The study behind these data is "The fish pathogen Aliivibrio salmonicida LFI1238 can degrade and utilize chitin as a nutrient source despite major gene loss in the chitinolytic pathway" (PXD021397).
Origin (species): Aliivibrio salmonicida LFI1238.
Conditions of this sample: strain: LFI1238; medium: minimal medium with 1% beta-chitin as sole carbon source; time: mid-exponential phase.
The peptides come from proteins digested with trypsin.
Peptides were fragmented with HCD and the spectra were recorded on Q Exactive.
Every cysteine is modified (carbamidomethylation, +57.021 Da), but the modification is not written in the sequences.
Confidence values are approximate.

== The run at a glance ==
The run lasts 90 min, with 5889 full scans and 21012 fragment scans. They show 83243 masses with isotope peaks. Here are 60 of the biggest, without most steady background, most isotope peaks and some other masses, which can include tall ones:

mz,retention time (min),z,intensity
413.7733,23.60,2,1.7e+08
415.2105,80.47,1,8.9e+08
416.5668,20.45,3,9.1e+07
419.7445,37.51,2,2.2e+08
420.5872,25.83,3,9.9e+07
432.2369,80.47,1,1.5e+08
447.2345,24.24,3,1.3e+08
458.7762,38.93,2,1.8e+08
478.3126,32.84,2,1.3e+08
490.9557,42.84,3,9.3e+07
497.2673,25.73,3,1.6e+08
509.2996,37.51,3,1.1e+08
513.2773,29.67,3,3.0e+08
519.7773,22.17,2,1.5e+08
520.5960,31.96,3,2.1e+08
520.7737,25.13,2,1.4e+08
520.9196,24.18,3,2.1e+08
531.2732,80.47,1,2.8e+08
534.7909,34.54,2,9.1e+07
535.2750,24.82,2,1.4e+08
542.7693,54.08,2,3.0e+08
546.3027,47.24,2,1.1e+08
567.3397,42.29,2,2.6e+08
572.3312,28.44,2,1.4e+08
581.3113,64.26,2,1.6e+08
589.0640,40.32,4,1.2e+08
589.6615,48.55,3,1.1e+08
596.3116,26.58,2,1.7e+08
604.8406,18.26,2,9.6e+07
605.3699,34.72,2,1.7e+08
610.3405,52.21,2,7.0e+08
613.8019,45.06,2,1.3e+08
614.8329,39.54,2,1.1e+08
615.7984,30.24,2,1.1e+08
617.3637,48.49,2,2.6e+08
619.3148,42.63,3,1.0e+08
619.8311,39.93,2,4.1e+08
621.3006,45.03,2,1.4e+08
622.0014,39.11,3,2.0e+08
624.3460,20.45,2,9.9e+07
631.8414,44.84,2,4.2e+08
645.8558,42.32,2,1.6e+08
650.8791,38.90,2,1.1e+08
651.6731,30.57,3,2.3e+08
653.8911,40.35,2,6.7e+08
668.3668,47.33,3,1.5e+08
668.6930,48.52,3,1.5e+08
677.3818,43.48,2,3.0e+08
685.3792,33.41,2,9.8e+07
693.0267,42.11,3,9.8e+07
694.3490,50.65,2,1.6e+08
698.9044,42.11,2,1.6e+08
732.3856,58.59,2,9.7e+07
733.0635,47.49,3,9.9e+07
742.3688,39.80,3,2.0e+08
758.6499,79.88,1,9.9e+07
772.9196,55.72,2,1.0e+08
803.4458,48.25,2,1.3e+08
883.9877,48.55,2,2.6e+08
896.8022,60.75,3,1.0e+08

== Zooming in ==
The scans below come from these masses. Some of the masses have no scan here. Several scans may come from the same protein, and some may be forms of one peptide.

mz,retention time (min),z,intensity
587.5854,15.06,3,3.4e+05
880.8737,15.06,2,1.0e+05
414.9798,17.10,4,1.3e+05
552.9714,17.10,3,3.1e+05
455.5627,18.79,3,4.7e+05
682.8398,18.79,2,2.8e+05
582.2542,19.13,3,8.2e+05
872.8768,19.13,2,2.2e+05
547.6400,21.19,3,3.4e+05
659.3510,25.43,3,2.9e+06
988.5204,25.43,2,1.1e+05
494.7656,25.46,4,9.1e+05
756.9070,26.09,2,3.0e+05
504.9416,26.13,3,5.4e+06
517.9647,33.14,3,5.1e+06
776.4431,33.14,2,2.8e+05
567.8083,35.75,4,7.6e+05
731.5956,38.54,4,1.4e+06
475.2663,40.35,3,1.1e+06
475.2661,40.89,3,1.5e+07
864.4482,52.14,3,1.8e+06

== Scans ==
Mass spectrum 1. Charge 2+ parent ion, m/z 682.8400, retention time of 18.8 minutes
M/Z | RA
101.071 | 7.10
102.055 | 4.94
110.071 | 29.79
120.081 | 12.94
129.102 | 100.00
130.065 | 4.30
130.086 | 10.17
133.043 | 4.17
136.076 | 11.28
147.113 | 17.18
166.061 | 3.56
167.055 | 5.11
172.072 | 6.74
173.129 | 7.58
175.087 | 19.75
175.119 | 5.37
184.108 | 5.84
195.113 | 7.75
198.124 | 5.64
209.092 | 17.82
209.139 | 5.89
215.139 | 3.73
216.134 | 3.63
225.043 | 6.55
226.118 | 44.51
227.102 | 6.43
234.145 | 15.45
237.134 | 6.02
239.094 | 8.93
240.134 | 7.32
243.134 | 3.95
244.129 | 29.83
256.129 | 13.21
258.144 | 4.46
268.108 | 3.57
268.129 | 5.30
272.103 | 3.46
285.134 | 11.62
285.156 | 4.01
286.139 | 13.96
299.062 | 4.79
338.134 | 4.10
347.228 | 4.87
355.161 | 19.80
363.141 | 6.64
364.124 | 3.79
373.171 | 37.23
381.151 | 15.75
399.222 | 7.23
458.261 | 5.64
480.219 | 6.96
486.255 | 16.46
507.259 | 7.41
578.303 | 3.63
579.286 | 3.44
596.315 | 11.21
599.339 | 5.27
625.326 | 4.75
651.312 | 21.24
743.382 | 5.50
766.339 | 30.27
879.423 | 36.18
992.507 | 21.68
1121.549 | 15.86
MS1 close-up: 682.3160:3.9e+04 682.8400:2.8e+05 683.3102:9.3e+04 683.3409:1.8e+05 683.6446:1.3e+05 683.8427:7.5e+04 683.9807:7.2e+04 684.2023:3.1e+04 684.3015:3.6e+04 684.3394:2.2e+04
ID: DKEIIDGSCLSK - 0.99
From: Isocitrate dehydrogenase [NADP] (icd, B6EIM0)
Ions assigned:
* 102.055 = immonium E
* 129.102 = y1-H2O
* 130.086 = y1-NH3
* 133.043 = immonium C(cam)
* 147.113 = y1
* 215.139 = internal EI-CO
* 216.134 = a2
* 226.118 = b2-H2O
* 227.102 = b2-NH3
* 234.145 = y2
* 240.134 = internal KE-H2O
* 243.134 = internal EI
* 244.129 = b2
* 258.144 = internal KE
* 286.139 = internal IDG
* 347.228 = y3
* 355.161 = b3-H2O
* 373.171 = b3
* 399.222 = internal IIDG
* 458.261 = a4
* 486.255 = b4
* 507.259 = y4
* 599.339 = b5
* 625.326 = y11^2
* 651.312 = y6
* 766.339 = y7
* 879.423 = y8
* 992.507 = y9
* 1121.549 = y10

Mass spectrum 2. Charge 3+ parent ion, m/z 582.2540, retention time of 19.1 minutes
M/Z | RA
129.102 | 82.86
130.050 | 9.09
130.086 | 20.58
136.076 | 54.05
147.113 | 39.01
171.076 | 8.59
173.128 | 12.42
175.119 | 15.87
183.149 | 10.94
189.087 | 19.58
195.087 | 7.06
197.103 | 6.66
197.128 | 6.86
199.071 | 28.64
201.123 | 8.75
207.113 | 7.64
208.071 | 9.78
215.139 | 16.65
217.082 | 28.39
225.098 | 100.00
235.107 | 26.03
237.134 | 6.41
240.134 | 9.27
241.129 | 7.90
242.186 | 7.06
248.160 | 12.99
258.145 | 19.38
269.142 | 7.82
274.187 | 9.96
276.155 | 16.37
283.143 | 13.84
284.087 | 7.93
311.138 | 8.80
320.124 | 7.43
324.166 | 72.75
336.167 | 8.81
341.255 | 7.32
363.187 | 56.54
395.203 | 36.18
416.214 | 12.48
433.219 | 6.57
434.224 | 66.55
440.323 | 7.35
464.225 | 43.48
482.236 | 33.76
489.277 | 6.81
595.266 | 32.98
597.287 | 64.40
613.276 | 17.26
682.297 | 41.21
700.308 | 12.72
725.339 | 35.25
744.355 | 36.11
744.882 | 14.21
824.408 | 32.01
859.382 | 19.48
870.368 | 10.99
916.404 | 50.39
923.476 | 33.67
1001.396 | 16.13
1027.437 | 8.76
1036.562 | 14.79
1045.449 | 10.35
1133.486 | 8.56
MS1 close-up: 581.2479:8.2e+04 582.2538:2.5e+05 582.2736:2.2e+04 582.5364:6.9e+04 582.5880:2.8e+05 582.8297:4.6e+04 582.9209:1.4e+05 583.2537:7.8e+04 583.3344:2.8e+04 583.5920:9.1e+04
ID: SHVASMSEGDFYASEK - 0.99
From: Isocitrate dehydrogenase [NADP] (icd, B6EIM0)
Ions assigned:
* 129.102 = y1-H2O
* 130.086 = y1-NH3
* 136.076 = immonium Y
* 147.113 = y1
* 189.087 = internal SE-CO
* 197.103 = a2
* 199.071 = internal SE-H2O
* 207.113 = internal YA-CO
* 217.082 = internal SE
* 225.098 = b2
* 235.107 = internal YA
* 237.134 = internal HV
* 258.145 = y2-H2O
* 276.155 = y2
* 283.143 = internal FY-CO
* 311.138 = internal FY
* 320.124 = internal GDF
* 324.166 = b3
* 363.187 = y3
* 395.203 = b4
* 416.214 = y4-H2O
* 434.224 = y4
* 464.225 = b5-H2O
* 482.236 = b5
* 595.266 = b6-H2O
* 597.287 = y5
* 613.276 = b6
* 682.297 = b7-H2O
* 700.308 = b7
* 744.355 = y6
* 859.382 = y7
* 916.404 = y8
* 1001.396 = b10
* 1027.437 = y9-H2O
* 1045.449 = y9

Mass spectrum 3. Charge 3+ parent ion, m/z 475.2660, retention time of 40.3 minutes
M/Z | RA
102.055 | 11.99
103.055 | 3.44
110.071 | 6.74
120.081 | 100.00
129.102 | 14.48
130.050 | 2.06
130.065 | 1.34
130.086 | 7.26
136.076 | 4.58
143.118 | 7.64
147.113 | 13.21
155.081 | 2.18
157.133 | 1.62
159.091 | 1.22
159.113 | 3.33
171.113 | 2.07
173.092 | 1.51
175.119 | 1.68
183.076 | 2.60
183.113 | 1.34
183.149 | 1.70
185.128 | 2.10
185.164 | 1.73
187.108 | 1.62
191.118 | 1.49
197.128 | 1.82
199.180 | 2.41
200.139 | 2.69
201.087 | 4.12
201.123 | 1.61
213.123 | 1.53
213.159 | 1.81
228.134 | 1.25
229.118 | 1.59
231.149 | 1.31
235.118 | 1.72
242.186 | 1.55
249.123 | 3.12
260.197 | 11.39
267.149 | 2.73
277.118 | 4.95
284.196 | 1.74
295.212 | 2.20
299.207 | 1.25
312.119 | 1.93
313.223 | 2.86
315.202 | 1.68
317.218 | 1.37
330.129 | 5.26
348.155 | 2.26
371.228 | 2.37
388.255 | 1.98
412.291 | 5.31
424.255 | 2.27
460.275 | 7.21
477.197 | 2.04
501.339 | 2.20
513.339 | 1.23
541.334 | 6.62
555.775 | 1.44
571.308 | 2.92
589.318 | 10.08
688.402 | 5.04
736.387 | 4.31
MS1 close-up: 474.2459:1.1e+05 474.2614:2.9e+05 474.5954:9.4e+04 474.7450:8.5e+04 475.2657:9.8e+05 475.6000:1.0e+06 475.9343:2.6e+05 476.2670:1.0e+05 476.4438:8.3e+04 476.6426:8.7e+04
ID: KALVEFFEAEIK - 0.99
From: Isocitrate dehydrogenase [NADP] (icd, B6EIM0)
Ions assigned:
* 102.055 = immonium E
* 120.081 = immonium F
* 129.102 = y1-H2O
* 130.086 = y1-NH3
* 147.113 = y1
* 157.133 = internal AL-CO
* 173.092 = internal EA-CO
* 183.076 = internal EA-H2O
* 183.113 = b2-NH3
* 185.128 = internal AL
* 185.164 = internal LV-CO
* 200.139 = b2
* 201.087 = internal EA
* 201.123 = internal VE-CO
* 213.159 = internal LV
* 229.118 = internal VE
* 242.186 = y2-H2O
* 249.123 = internal EF-CO
* 260.197 = y2
* 277.118 = internal EF
* 284.196 = internal ALV
* 295.212 = b3-H2O
* 312.119 = internal EAE-H2O
* 313.223 = b3
* 330.129 = internal EAE
* 348.155 = internal FEA
* 371.228 = y3-H2O
* 412.291 = b4
* 460.275 = y4
* 477.197 = internal FEAE
* 513.339 = a5
* 541.334 = b5
* 571.308 = y5-H2O
* 589.318 = y5
* 688.402 = b6
* 736.387 = y6

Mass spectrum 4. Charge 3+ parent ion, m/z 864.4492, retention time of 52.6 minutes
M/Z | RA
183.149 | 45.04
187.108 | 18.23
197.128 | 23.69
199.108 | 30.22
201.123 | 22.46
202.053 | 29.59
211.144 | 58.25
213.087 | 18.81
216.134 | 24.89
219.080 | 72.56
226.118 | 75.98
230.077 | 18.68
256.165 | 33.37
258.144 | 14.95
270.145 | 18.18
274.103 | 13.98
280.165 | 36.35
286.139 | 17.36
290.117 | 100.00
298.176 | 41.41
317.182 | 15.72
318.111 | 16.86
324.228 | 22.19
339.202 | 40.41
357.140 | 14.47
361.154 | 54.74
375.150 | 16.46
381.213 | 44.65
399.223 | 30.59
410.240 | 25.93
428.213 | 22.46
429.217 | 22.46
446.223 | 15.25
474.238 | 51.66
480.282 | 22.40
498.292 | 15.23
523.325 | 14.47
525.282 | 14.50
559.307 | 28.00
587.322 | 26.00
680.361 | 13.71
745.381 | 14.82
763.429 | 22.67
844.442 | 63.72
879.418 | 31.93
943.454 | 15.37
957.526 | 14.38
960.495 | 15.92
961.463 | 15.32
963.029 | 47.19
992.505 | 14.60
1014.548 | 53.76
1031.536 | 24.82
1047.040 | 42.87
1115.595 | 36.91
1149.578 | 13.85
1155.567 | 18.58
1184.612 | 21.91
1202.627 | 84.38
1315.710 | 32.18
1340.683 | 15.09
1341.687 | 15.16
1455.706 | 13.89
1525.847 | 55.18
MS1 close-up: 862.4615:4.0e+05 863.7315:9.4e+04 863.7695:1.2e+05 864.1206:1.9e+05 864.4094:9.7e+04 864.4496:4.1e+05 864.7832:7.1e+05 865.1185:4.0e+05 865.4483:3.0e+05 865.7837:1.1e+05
ID: SVTIDGATNVNIEFVADNGDVTVLK - 0.60; or none of these - 0.40
From: Isocitrate dehydrogenase [NADP] (icd, B6EIM0), if the peptide is right
Ions assigned:
* 187.108 = b2
* 270.145 = b3-H2O
* 745.381 = b8
* 960.495 = y9
* 1031.536 = y10

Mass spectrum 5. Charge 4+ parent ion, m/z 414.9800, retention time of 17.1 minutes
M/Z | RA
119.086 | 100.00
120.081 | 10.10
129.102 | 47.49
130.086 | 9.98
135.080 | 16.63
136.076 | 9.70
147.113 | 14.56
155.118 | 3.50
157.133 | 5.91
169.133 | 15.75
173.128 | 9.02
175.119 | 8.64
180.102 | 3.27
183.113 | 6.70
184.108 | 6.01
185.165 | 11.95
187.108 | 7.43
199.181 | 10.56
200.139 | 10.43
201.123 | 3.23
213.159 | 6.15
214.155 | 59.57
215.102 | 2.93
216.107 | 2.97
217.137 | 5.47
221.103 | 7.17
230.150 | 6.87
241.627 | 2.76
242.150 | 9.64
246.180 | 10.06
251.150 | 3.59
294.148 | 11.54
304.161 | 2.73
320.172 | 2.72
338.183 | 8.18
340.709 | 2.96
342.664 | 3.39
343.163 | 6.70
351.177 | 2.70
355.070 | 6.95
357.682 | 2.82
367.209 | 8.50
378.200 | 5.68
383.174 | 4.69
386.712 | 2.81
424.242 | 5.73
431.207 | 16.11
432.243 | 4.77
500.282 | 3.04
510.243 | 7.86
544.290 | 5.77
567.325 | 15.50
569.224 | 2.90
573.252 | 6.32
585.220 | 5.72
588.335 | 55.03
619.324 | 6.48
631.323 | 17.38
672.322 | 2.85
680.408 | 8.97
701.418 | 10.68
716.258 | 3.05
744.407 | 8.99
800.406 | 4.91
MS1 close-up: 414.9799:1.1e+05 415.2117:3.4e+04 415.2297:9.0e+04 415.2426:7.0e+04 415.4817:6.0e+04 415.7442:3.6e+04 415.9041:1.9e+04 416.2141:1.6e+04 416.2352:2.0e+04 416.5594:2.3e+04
ID: KAKEEDVLLSLHM[Oxidation]K - 0.99
From: Isocitrate dehydrogenase [NADP] (icd, B6EIM0)
Ions assigned:
* 129.102 = y1-H2O
* 130.086 = y1-NH3
* 147.113 = y1
* 183.113 = b2-NH3
* 184.108 = y3-CH4SO^2
* 200.139 = b2
* 216.107 = y3^2
* 230.150 = y2-CH4SO
* 294.148 = y2
* 342.664 = b6-NH3^2
* 351.177 = b6^2
* 367.209 = y3-CH4SO
* 431.207 = y3
* 544.290 = y4
* 567.325 = y5-CH4SO
* 631.323 = y5
* 680.408 = y6-CH4SO
* 744.407 = y6
* 800.406 = b7

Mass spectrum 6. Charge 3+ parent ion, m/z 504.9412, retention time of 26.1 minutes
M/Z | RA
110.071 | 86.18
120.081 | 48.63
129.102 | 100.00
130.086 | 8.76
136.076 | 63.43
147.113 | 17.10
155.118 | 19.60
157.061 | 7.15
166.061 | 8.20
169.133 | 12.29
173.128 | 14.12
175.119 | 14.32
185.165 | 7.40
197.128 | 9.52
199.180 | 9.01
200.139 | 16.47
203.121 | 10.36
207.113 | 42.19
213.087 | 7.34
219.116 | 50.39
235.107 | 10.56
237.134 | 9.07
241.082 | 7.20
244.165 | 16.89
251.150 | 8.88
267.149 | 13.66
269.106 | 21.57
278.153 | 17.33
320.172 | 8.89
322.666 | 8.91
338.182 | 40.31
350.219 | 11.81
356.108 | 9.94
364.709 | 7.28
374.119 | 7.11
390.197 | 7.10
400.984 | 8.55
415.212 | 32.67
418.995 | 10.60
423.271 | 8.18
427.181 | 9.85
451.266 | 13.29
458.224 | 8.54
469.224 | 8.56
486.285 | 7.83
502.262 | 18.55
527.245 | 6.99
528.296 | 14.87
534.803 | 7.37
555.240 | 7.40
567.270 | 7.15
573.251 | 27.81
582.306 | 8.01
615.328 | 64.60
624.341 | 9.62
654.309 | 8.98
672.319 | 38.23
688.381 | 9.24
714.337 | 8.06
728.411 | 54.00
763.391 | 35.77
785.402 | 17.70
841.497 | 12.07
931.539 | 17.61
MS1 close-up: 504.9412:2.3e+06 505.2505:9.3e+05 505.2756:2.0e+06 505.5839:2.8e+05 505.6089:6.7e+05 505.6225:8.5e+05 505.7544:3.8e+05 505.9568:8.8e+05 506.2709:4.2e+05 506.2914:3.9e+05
ID: AKEEDVLLSLHMK - 0.99
From: Isocitrate dehydrogenase [NADP] (icd, B6EIM0)
Ions assigned:
* 110.071 = immonium H
* 129.102 = y1-H2O
* 130.086 = y1-NH3
* 147.113 = y1
* 200.139 = b2
* 278.153 = y2
* 320.172 = internal SLH-H2O
* 338.182 = internal SLH
* 356.108 = internal EED-H2O
* 364.709 = y6^2
* 374.119 = internal EED
* 415.212 = y3
* 451.266 = internal LSLH
* 458.224 = b4
* 469.224 = internal SLHM
* 528.296 = y4
* 555.240 = b5-H2O
* 573.251 = b5
* 615.328 = y5
* 654.309 = b6-H2O
* 672.319 = b6
* 728.411 = y6
* 785.402 = b7
* 841.497 = y7

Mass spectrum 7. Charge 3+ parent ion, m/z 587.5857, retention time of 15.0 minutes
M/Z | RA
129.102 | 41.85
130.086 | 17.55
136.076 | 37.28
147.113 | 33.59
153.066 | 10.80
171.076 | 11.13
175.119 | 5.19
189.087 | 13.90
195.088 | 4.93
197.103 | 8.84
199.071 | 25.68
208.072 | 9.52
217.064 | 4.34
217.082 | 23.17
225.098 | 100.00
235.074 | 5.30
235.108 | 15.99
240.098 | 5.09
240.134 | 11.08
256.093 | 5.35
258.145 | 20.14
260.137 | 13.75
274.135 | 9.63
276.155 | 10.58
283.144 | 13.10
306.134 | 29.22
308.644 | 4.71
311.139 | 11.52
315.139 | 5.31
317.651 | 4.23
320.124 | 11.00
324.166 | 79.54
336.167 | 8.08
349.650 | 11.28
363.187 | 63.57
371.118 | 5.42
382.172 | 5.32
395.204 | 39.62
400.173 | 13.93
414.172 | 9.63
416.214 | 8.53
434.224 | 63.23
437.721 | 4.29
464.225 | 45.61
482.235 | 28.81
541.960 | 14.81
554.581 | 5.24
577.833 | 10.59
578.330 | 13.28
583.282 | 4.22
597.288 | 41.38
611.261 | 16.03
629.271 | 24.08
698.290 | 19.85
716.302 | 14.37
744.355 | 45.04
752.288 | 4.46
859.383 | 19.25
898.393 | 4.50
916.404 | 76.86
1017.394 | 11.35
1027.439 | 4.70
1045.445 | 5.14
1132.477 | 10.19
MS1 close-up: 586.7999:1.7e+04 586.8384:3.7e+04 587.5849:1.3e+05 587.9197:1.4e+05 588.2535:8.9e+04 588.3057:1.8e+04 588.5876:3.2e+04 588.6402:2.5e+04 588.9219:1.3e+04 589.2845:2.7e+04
Compared with scan 2, the neutral mass is about 16.00 Da heavier. The peaks in common include that scan's y2, y3, y4, y5, y6, y7, y8 and y9. Shifted by that mass: scan 2's b6 to 629.271, b7 to 716.302, b10 to 1017.394.
ID: SHVASM[Oxidation]SEGDFYASEK - 0.99
From: Isocitrate dehydrogenase [NADP] (icd, B6EIM0)
Ions assigned:
* 129.102 = y1-H2O
* 130.086 = y1-NH3
* 136.076 = immonium Y
* 147.113 = y1
* 189.087 = internal SE-CO
* 197.103 = a2
* 199.071 = internal SE-H2O
* 217.064 = internal SM[Oxidation]-H2O
* 217.082 = internal SE
* 225.098 = b2
* 235.074 = internal SM[Oxidation]
* 235.108 = internal YA
* 258.145 = y2-H2O
* 276.155 = y2
* 283.144 = internal FY-CO
* 306.134 = b6-H2O^2
* 311.139 = internal FY
* 315.139 = b6^2
* 320.124 = internal GDF
* 324.166 = b3
* 349.650 = b7-H2O^2
* 363.187 = y3
* 395.204 = b4
* 414.172 = b8-H2O^2
* 416.214 = y4-H2O
* 434.224 = y4
* 464.225 = b5-H2O
* 482.235 = b5
* 597.288 = y5
* 611.261 = b6-H2O
* 629.271 = b6
* 698.290 = b7-H2O
* 716.302 = b7
* 744.355 = y6
* 859.383 = y7
* 898.393 = y8-H2O
* 916.404 = y8
* 1017.394 = b10
* 1027.439 = y9-H2O
* 1045.445 = y9
* 1132.477 = y10

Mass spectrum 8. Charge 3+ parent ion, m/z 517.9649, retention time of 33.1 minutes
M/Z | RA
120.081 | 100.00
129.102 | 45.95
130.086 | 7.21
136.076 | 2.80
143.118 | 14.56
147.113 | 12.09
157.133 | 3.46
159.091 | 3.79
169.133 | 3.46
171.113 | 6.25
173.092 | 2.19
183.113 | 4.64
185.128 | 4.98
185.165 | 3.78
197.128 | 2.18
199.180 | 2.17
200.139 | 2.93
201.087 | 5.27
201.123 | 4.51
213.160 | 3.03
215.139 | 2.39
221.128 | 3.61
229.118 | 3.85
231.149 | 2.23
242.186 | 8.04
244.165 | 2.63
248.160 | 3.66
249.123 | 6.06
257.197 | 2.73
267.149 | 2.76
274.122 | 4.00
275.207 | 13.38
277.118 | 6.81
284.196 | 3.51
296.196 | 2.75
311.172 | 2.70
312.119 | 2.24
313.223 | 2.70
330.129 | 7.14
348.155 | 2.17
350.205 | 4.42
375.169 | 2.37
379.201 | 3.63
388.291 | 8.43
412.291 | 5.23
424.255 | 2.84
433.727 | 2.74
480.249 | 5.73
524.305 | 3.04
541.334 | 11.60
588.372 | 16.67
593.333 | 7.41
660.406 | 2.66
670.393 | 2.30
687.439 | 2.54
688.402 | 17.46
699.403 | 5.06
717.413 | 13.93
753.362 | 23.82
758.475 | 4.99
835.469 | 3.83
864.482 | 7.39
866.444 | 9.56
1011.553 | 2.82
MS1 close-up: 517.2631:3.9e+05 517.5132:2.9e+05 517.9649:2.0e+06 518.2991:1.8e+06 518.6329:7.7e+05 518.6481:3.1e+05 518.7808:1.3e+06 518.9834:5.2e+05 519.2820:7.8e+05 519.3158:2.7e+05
Against scan 3, this peptide measures about 128.10 Da heavier. The peaks in common include that scan's b2, b3, b4, b5, b6 and y1. Shifted by that mass: that scan's y2 to 388.291 (y3 here), y4 to 588.372 (y5 here), y5 to 717.413 (y6 here), y6 to 864.482 (y7 here).
ID: KALVEFFEAEIKK - 0.99
From: Isocitrate dehydrogenase [NADP] (icd, B6EIM0)
Ions assigned:
* 120.081 = immonium F
* 129.102 = y1-H2O
* 130.086 = y1-NH3
* 147.113 = y1
* 157.133 = internal AL-CO
* 173.092 = internal EA-CO
* 183.113 = b2-NH3
* 185.128 = internal AL
* 185.165 = internal LV-CO
* 200.139 = b2
* 201.087 = internal EA
* 201.123 = internal VE-CO
* 213.160 = internal LV
* 229.118 = internal VE
* 242.186 = internal IK
* 249.123 = internal EF-CO
* 257.197 = y2-H2O
* 275.207 = y2
* 277.118 = internal EF
* 284.196 = internal ALV
* 296.196 = b3-NH3
* 312.119 = internal EAE-H2O
* 313.223 = b3
* 330.129 = internal EAE
* 348.155 = internal FEA
* 350.205 = y6-H2O^2
* 388.291 = y3
* 412.291 = b4
* 524.305 = b5-NH3
* 541.334 = b5
* 588.372 = y5
* 660.406 = a6
* 670.393 = b6-H2O
* 688.402 = b6
* 699.403 = y6-H2O
* 717.413 = y6
* 835.469 = b7
* 864.482 = y7
* 1011.553 = y8

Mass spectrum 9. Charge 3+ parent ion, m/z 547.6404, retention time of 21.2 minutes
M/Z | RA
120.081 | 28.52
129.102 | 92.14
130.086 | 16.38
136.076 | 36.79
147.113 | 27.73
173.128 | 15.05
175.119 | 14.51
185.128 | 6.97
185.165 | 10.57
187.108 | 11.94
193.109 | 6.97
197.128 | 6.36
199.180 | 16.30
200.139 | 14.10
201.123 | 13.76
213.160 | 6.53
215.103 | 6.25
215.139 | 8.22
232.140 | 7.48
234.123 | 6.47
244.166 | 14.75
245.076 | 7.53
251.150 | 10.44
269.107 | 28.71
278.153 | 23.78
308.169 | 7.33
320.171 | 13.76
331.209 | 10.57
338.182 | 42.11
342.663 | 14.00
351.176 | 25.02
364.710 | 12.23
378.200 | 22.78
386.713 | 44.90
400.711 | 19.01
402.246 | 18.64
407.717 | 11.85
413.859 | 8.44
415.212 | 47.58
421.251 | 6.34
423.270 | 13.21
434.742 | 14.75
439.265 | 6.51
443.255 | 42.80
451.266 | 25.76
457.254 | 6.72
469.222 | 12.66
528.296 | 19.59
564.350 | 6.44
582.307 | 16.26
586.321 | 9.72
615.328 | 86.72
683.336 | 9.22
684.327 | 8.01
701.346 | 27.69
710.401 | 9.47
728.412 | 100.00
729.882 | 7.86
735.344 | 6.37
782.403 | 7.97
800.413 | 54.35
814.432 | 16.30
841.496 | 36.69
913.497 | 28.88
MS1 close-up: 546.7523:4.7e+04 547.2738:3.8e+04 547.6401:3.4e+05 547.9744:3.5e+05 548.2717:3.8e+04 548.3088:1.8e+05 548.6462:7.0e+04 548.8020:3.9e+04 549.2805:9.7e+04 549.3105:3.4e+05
Against scan 5, the neutral mass is about 15.99 Da lighter. The peaks in common include that scan's b2, b6^2, b7 and y1. Moved by the same mass: that scan's y2 to 278.153, y3 to 415.212, y4 to 528.296, y5 to 615.328, y6 to 728.412.
ID: KAKEEDVLLSLHMK - 0.99
From: Isocitrate dehydrogenase [NADP] (icd, B6EIM0)
Ions assigned:
* 129.102 = y1-H2O
* 130.086 = y1-NH3
* 147.113 = y1
* 173.128 = internal LS-CO
* 185.165 = internal VL-CO
* 187.108 = internal DV-CO
* 200.139 = b2
* 201.123 = internal LS
* 213.160 = internal VL
* 215.103 = internal DV
* 245.076 = internal ED
* 251.150 = internal LH
* 269.107 = internal HM
* 278.153 = y2
* 308.169 = y5^2
* 320.171 = internal SLH-H2O
* 338.182 = internal SLH
* 342.663 = b6-NH3^2
* 351.176 = b6^2
* 364.710 = y6^2
* 400.711 = b7^2
* 415.212 = y3
* 421.251 = y7^2
* 439.265 = b4-H2O
* 451.266 = internal LSLH
* 457.254 = b8^2
* 469.222 = internal SLHM
* 528.296 = y4
* 586.321 = b5
* 615.328 = y5
* 683.336 = b6-H2O
* 701.346 = b6
* 710.401 = y6-H2O
* 728.412 = y6
* 782.403 = b7-H2O
* 800.413 = b7
* 841.496 = y7
* 913.497 = b8

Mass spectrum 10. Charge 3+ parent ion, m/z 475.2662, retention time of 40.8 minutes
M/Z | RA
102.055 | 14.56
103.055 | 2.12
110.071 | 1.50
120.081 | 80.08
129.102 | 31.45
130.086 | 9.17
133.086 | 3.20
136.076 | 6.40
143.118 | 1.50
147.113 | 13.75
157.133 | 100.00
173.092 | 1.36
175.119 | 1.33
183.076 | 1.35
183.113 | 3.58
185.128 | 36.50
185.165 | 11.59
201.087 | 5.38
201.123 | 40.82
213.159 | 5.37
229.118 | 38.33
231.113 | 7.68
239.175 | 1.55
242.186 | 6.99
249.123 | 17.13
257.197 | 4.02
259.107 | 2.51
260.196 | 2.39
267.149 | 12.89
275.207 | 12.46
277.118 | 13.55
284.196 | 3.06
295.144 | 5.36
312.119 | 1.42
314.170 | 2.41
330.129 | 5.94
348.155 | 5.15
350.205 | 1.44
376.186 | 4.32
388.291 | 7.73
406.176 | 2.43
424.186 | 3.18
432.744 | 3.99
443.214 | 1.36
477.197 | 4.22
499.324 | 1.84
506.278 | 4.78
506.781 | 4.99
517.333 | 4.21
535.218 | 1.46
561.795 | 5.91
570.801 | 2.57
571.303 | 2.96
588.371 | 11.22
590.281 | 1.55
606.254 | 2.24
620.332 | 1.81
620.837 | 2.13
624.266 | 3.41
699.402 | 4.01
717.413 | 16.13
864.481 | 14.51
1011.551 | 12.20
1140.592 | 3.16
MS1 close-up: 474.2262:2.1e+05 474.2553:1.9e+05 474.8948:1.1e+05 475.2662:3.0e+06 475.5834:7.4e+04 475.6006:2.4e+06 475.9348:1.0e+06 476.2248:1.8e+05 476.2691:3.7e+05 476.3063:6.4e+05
Against scan 8, the neutral mass is about 128.10 Da lighter. The peaks in common include scan 8's y1, y2, y3, y5, y6, y7 and y8. Moved by the same mass: that scan's b3 to 185.128 (b2 here), b4 to 284.196 (b3 here).
ID: ALVEFFEAEIKK - 0.99
From: Isocitrate dehydrogenase [NADP] (icd, B6EIM0)
Ions assigned:
* 102.055 = immonium E
* 120.081 = immonium F
* 129.102 = y1-H2O
* 130.086 = y1-NH3
* 147.113 = y1
* 157.133 = a2
* 173.092 = internal EA-CO
* 183.076 = internal EA-H2O
* 185.128 = b2
* 185.165 = internal LV-CO
* 201.087 = internal EA
* 201.123 = internal VE-CO
* 213.159 = internal LV
* 229.118 = internal VE
* 242.186 = internal IK
* 249.123 = internal EF-CO
* 257.197 = y2-H2O
* 259.107 = internal EF-H2O
* 267.149 = internal FF-CO
* 275.207 = y2
* 277.118 = internal EF
* 284.196 = b3
* 295.144 = internal FF
* 312.119 = internal EAE-H2O
* 314.170 = internal AEI
* 330.129 = internal EAE
* 348.155 = internal FEA
* 350.205 = y6-H2O^2
* 376.186 = internal VEF
* 388.291 = y3
* 406.176 = internal EFF-H2O
* 424.186 = internal EFF
* 432.744 = y7^2
* 443.214 = internal EAEI
* 477.197 = internal FEAE
* 499.324 = y4-H2O
* 506.278 = y8^2
* 506.781 = y8^2 isotope
* 517.333 = y4
* 561.795 = y9-H2O^2
* 570.801 = y9^2
* 571.303 = y9^2 isotope
* 588.371 = y5
* 620.332 = y10^2
* 620.837 = y10^2 isotope
* 699.402 = y6-H2O
* 717.413 = y6
* 864.481 = y7
* 1011.551 = y8
* 1140.592 = y9

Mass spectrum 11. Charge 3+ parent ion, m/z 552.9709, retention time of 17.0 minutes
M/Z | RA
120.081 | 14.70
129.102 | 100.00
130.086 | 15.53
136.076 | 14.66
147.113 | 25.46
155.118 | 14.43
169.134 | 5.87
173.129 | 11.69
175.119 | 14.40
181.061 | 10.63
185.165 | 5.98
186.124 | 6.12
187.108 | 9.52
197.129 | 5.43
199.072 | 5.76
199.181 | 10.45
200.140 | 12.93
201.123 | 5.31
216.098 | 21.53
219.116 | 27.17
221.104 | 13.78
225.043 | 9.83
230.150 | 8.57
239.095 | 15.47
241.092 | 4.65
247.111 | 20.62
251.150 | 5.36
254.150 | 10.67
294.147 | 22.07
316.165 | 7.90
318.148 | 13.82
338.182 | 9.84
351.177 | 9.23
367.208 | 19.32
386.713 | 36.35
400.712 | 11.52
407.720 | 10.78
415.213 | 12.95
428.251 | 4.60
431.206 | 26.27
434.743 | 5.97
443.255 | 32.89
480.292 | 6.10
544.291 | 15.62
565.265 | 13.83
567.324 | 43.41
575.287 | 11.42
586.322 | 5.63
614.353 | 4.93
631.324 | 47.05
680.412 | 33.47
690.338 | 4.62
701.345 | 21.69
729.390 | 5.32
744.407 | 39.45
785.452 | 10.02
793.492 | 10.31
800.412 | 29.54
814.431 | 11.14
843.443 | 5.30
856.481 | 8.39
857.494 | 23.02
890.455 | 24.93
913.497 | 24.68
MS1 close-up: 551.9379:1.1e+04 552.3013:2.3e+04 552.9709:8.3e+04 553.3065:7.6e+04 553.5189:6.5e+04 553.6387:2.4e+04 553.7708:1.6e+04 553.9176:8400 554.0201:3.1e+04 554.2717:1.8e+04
The same neutral mass as scan 5, in a different charge state and at about the same time. The peaks in common include that scan's b6^2, b7, y1, y2, y3, y4, y5 and y6.
ID: KAKEEDVLLSLHM[Oxidation]K - 0.99
From: Isocitrate dehydrogenase [NADP] (icd, B6EIM0)
Ions assigned:
* 129.102 = y1-H2O
* 130.086 = y1-NH3
* 147.113 = y1
* 200.140 = b2
* 230.150 = y2-CH4SO
* 294.147 = y2
* 316.165 = y5^2
* 338.182 = internal SLH
* 351.177 = b6^2
* 367.208 = y3-CH4SO
* 400.712 = b7^2
* 431.206 = y3
* 480.292 = y4-CH4SO
* 544.291 = y4
* 567.324 = y5-CH4SO
* 586.322 = b5
* 631.324 = y5
* 680.412 = y6-CH4SO
* 701.345 = b6
* 729.390 = y12^2
* 744.407 = y6
* 793.492 = y7-CH4SO
* 800.412 = b7
* 857.494 = y7
* 913.497 = b8

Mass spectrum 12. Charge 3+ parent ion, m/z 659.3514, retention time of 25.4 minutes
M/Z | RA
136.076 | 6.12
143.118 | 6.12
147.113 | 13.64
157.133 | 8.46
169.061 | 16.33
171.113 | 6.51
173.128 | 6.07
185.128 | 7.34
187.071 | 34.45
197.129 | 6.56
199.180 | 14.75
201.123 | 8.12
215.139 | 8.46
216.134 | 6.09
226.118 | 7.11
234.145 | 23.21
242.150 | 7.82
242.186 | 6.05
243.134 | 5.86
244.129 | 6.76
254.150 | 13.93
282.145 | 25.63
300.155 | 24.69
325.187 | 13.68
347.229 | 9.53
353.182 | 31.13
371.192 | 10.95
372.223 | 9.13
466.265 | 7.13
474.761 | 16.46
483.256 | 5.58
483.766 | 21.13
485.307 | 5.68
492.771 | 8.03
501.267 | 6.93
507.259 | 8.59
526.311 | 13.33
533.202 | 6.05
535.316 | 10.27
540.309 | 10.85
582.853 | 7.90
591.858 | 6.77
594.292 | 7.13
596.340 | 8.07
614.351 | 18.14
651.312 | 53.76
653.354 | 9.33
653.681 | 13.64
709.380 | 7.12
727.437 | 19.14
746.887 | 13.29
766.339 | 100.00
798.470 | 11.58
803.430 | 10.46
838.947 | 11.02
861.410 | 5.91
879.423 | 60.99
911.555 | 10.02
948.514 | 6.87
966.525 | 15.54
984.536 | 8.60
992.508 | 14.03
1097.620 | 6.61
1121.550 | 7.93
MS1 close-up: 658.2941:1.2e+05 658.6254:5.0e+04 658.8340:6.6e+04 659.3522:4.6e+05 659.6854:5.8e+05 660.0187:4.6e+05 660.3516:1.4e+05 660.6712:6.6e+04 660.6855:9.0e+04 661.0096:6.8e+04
Against scan 1, the neutral mass is about 611.37 Da heavier. The peaks in common include scan 1's y2, y3, y4, y6, y7, y8, y9 and y10. Shifted by that mass: scan 1's b3 to 984.536 (b9 here), b4 to 1097.620 (b10 here).
ID: EGLALKDKEIIDGSCLSK - 0.99
From: Isocitrate dehydrogenase [NADP] (icd, B6EIM0)
Ions assigned:
* 143.118 = internal GL-CO
* 147.113 = y1
* 157.133 = internal LA-CO
* 169.061 = b2-H2O
* 171.113 = internal GL
* 173.128 = internal LS-CO
* 185.128 = internal LA
* 187.071 = b2
* 201.123 = internal LS
* 215.139 = internal EI-CO
* 216.134 = y2-H2O
* 234.145 = y2
* 242.150 = internal GLA
* 242.186 = internal LK
* 243.134 = internal EI
* 244.129 = internal KD
* 282.145 = b3-H2O
* 300.155 = b3
* 347.229 = y3
* 353.182 = b4-H2O
* 371.192 = b4
* 372.223 = internal KDK
* 466.265 = b5-H2O
* 483.766 = b9-H2O^2
* 485.307 = internal LKDK
* 492.771 = b9^2
* 501.267 = internal KDKE
* 507.259 = y4
* 540.309 = b10-H2O^2
* 594.292 = y5
* 651.312 = y6
* 653.681 = precursor-NH3^3
* 746.887 = y13^2
* 766.339 = y7
* 803.430 = y14^2
* 838.947 = y15^2
* 861.410 = y8-H2O
* 879.423 = y8
* 966.525 = b9-H2O
* 984.536 = b9
* 992.508 = y9
* 1097.620 = b10
* 1121.550 = y10

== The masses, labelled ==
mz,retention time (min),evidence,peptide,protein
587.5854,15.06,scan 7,SHVASM[Oxidation]SEGDFYASEK,icd
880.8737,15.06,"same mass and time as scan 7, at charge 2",SHVASM[Oxidation]SEGDFYASEK,icd
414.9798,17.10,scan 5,KAKEEDVLLSLHM[Oxidation]K,icd
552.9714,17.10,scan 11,KAKEEDVLLSLHM[Oxidation]K,icd
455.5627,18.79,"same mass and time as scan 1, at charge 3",DKEIIDGSCLSK,icd
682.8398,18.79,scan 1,DKEIIDGSCLSK,icd
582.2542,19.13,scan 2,SHVASMSEGDFYASEK,icd
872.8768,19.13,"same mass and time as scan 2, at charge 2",SHVASMSEGDFYASEK,icd
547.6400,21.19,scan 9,KAKEEDVLLSLHMK,icd
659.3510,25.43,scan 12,EGLALKDKEIIDGSCLSK,icd
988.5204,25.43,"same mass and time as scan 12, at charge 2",EGLALKDKEIIDGSCLSK,icd
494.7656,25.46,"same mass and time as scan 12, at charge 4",EGLALKDKEIIDGSCLSK,icd
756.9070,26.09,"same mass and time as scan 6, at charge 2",AKEEDVLLSLHMK,icd
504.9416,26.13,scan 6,AKEEDVLLSLHMK,icd
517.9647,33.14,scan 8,KALVEFFEAEIKK,icd
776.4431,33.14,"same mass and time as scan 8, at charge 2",KALVEFFEAEIKK,icd
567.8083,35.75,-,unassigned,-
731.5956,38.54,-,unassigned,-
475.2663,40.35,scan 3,KALVEFFEAEIK,icd
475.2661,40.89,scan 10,ALVEFFEAEIKK,icd
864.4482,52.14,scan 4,SVTIDGATNVNIEFVADNGDVTVLK (uncertain),"icd, if the peptide is right"

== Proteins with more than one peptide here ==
- Scans 1, 2, 3, 5, 6, 7, 8, 9, 10, 11 and 12: 8 peptides of Isocitrate dehydrogenase [NADP] (icd, B6EIM0). These scans cover residues 173-188 and 214-257 of its 742 residues. Scan 4 may belong here too.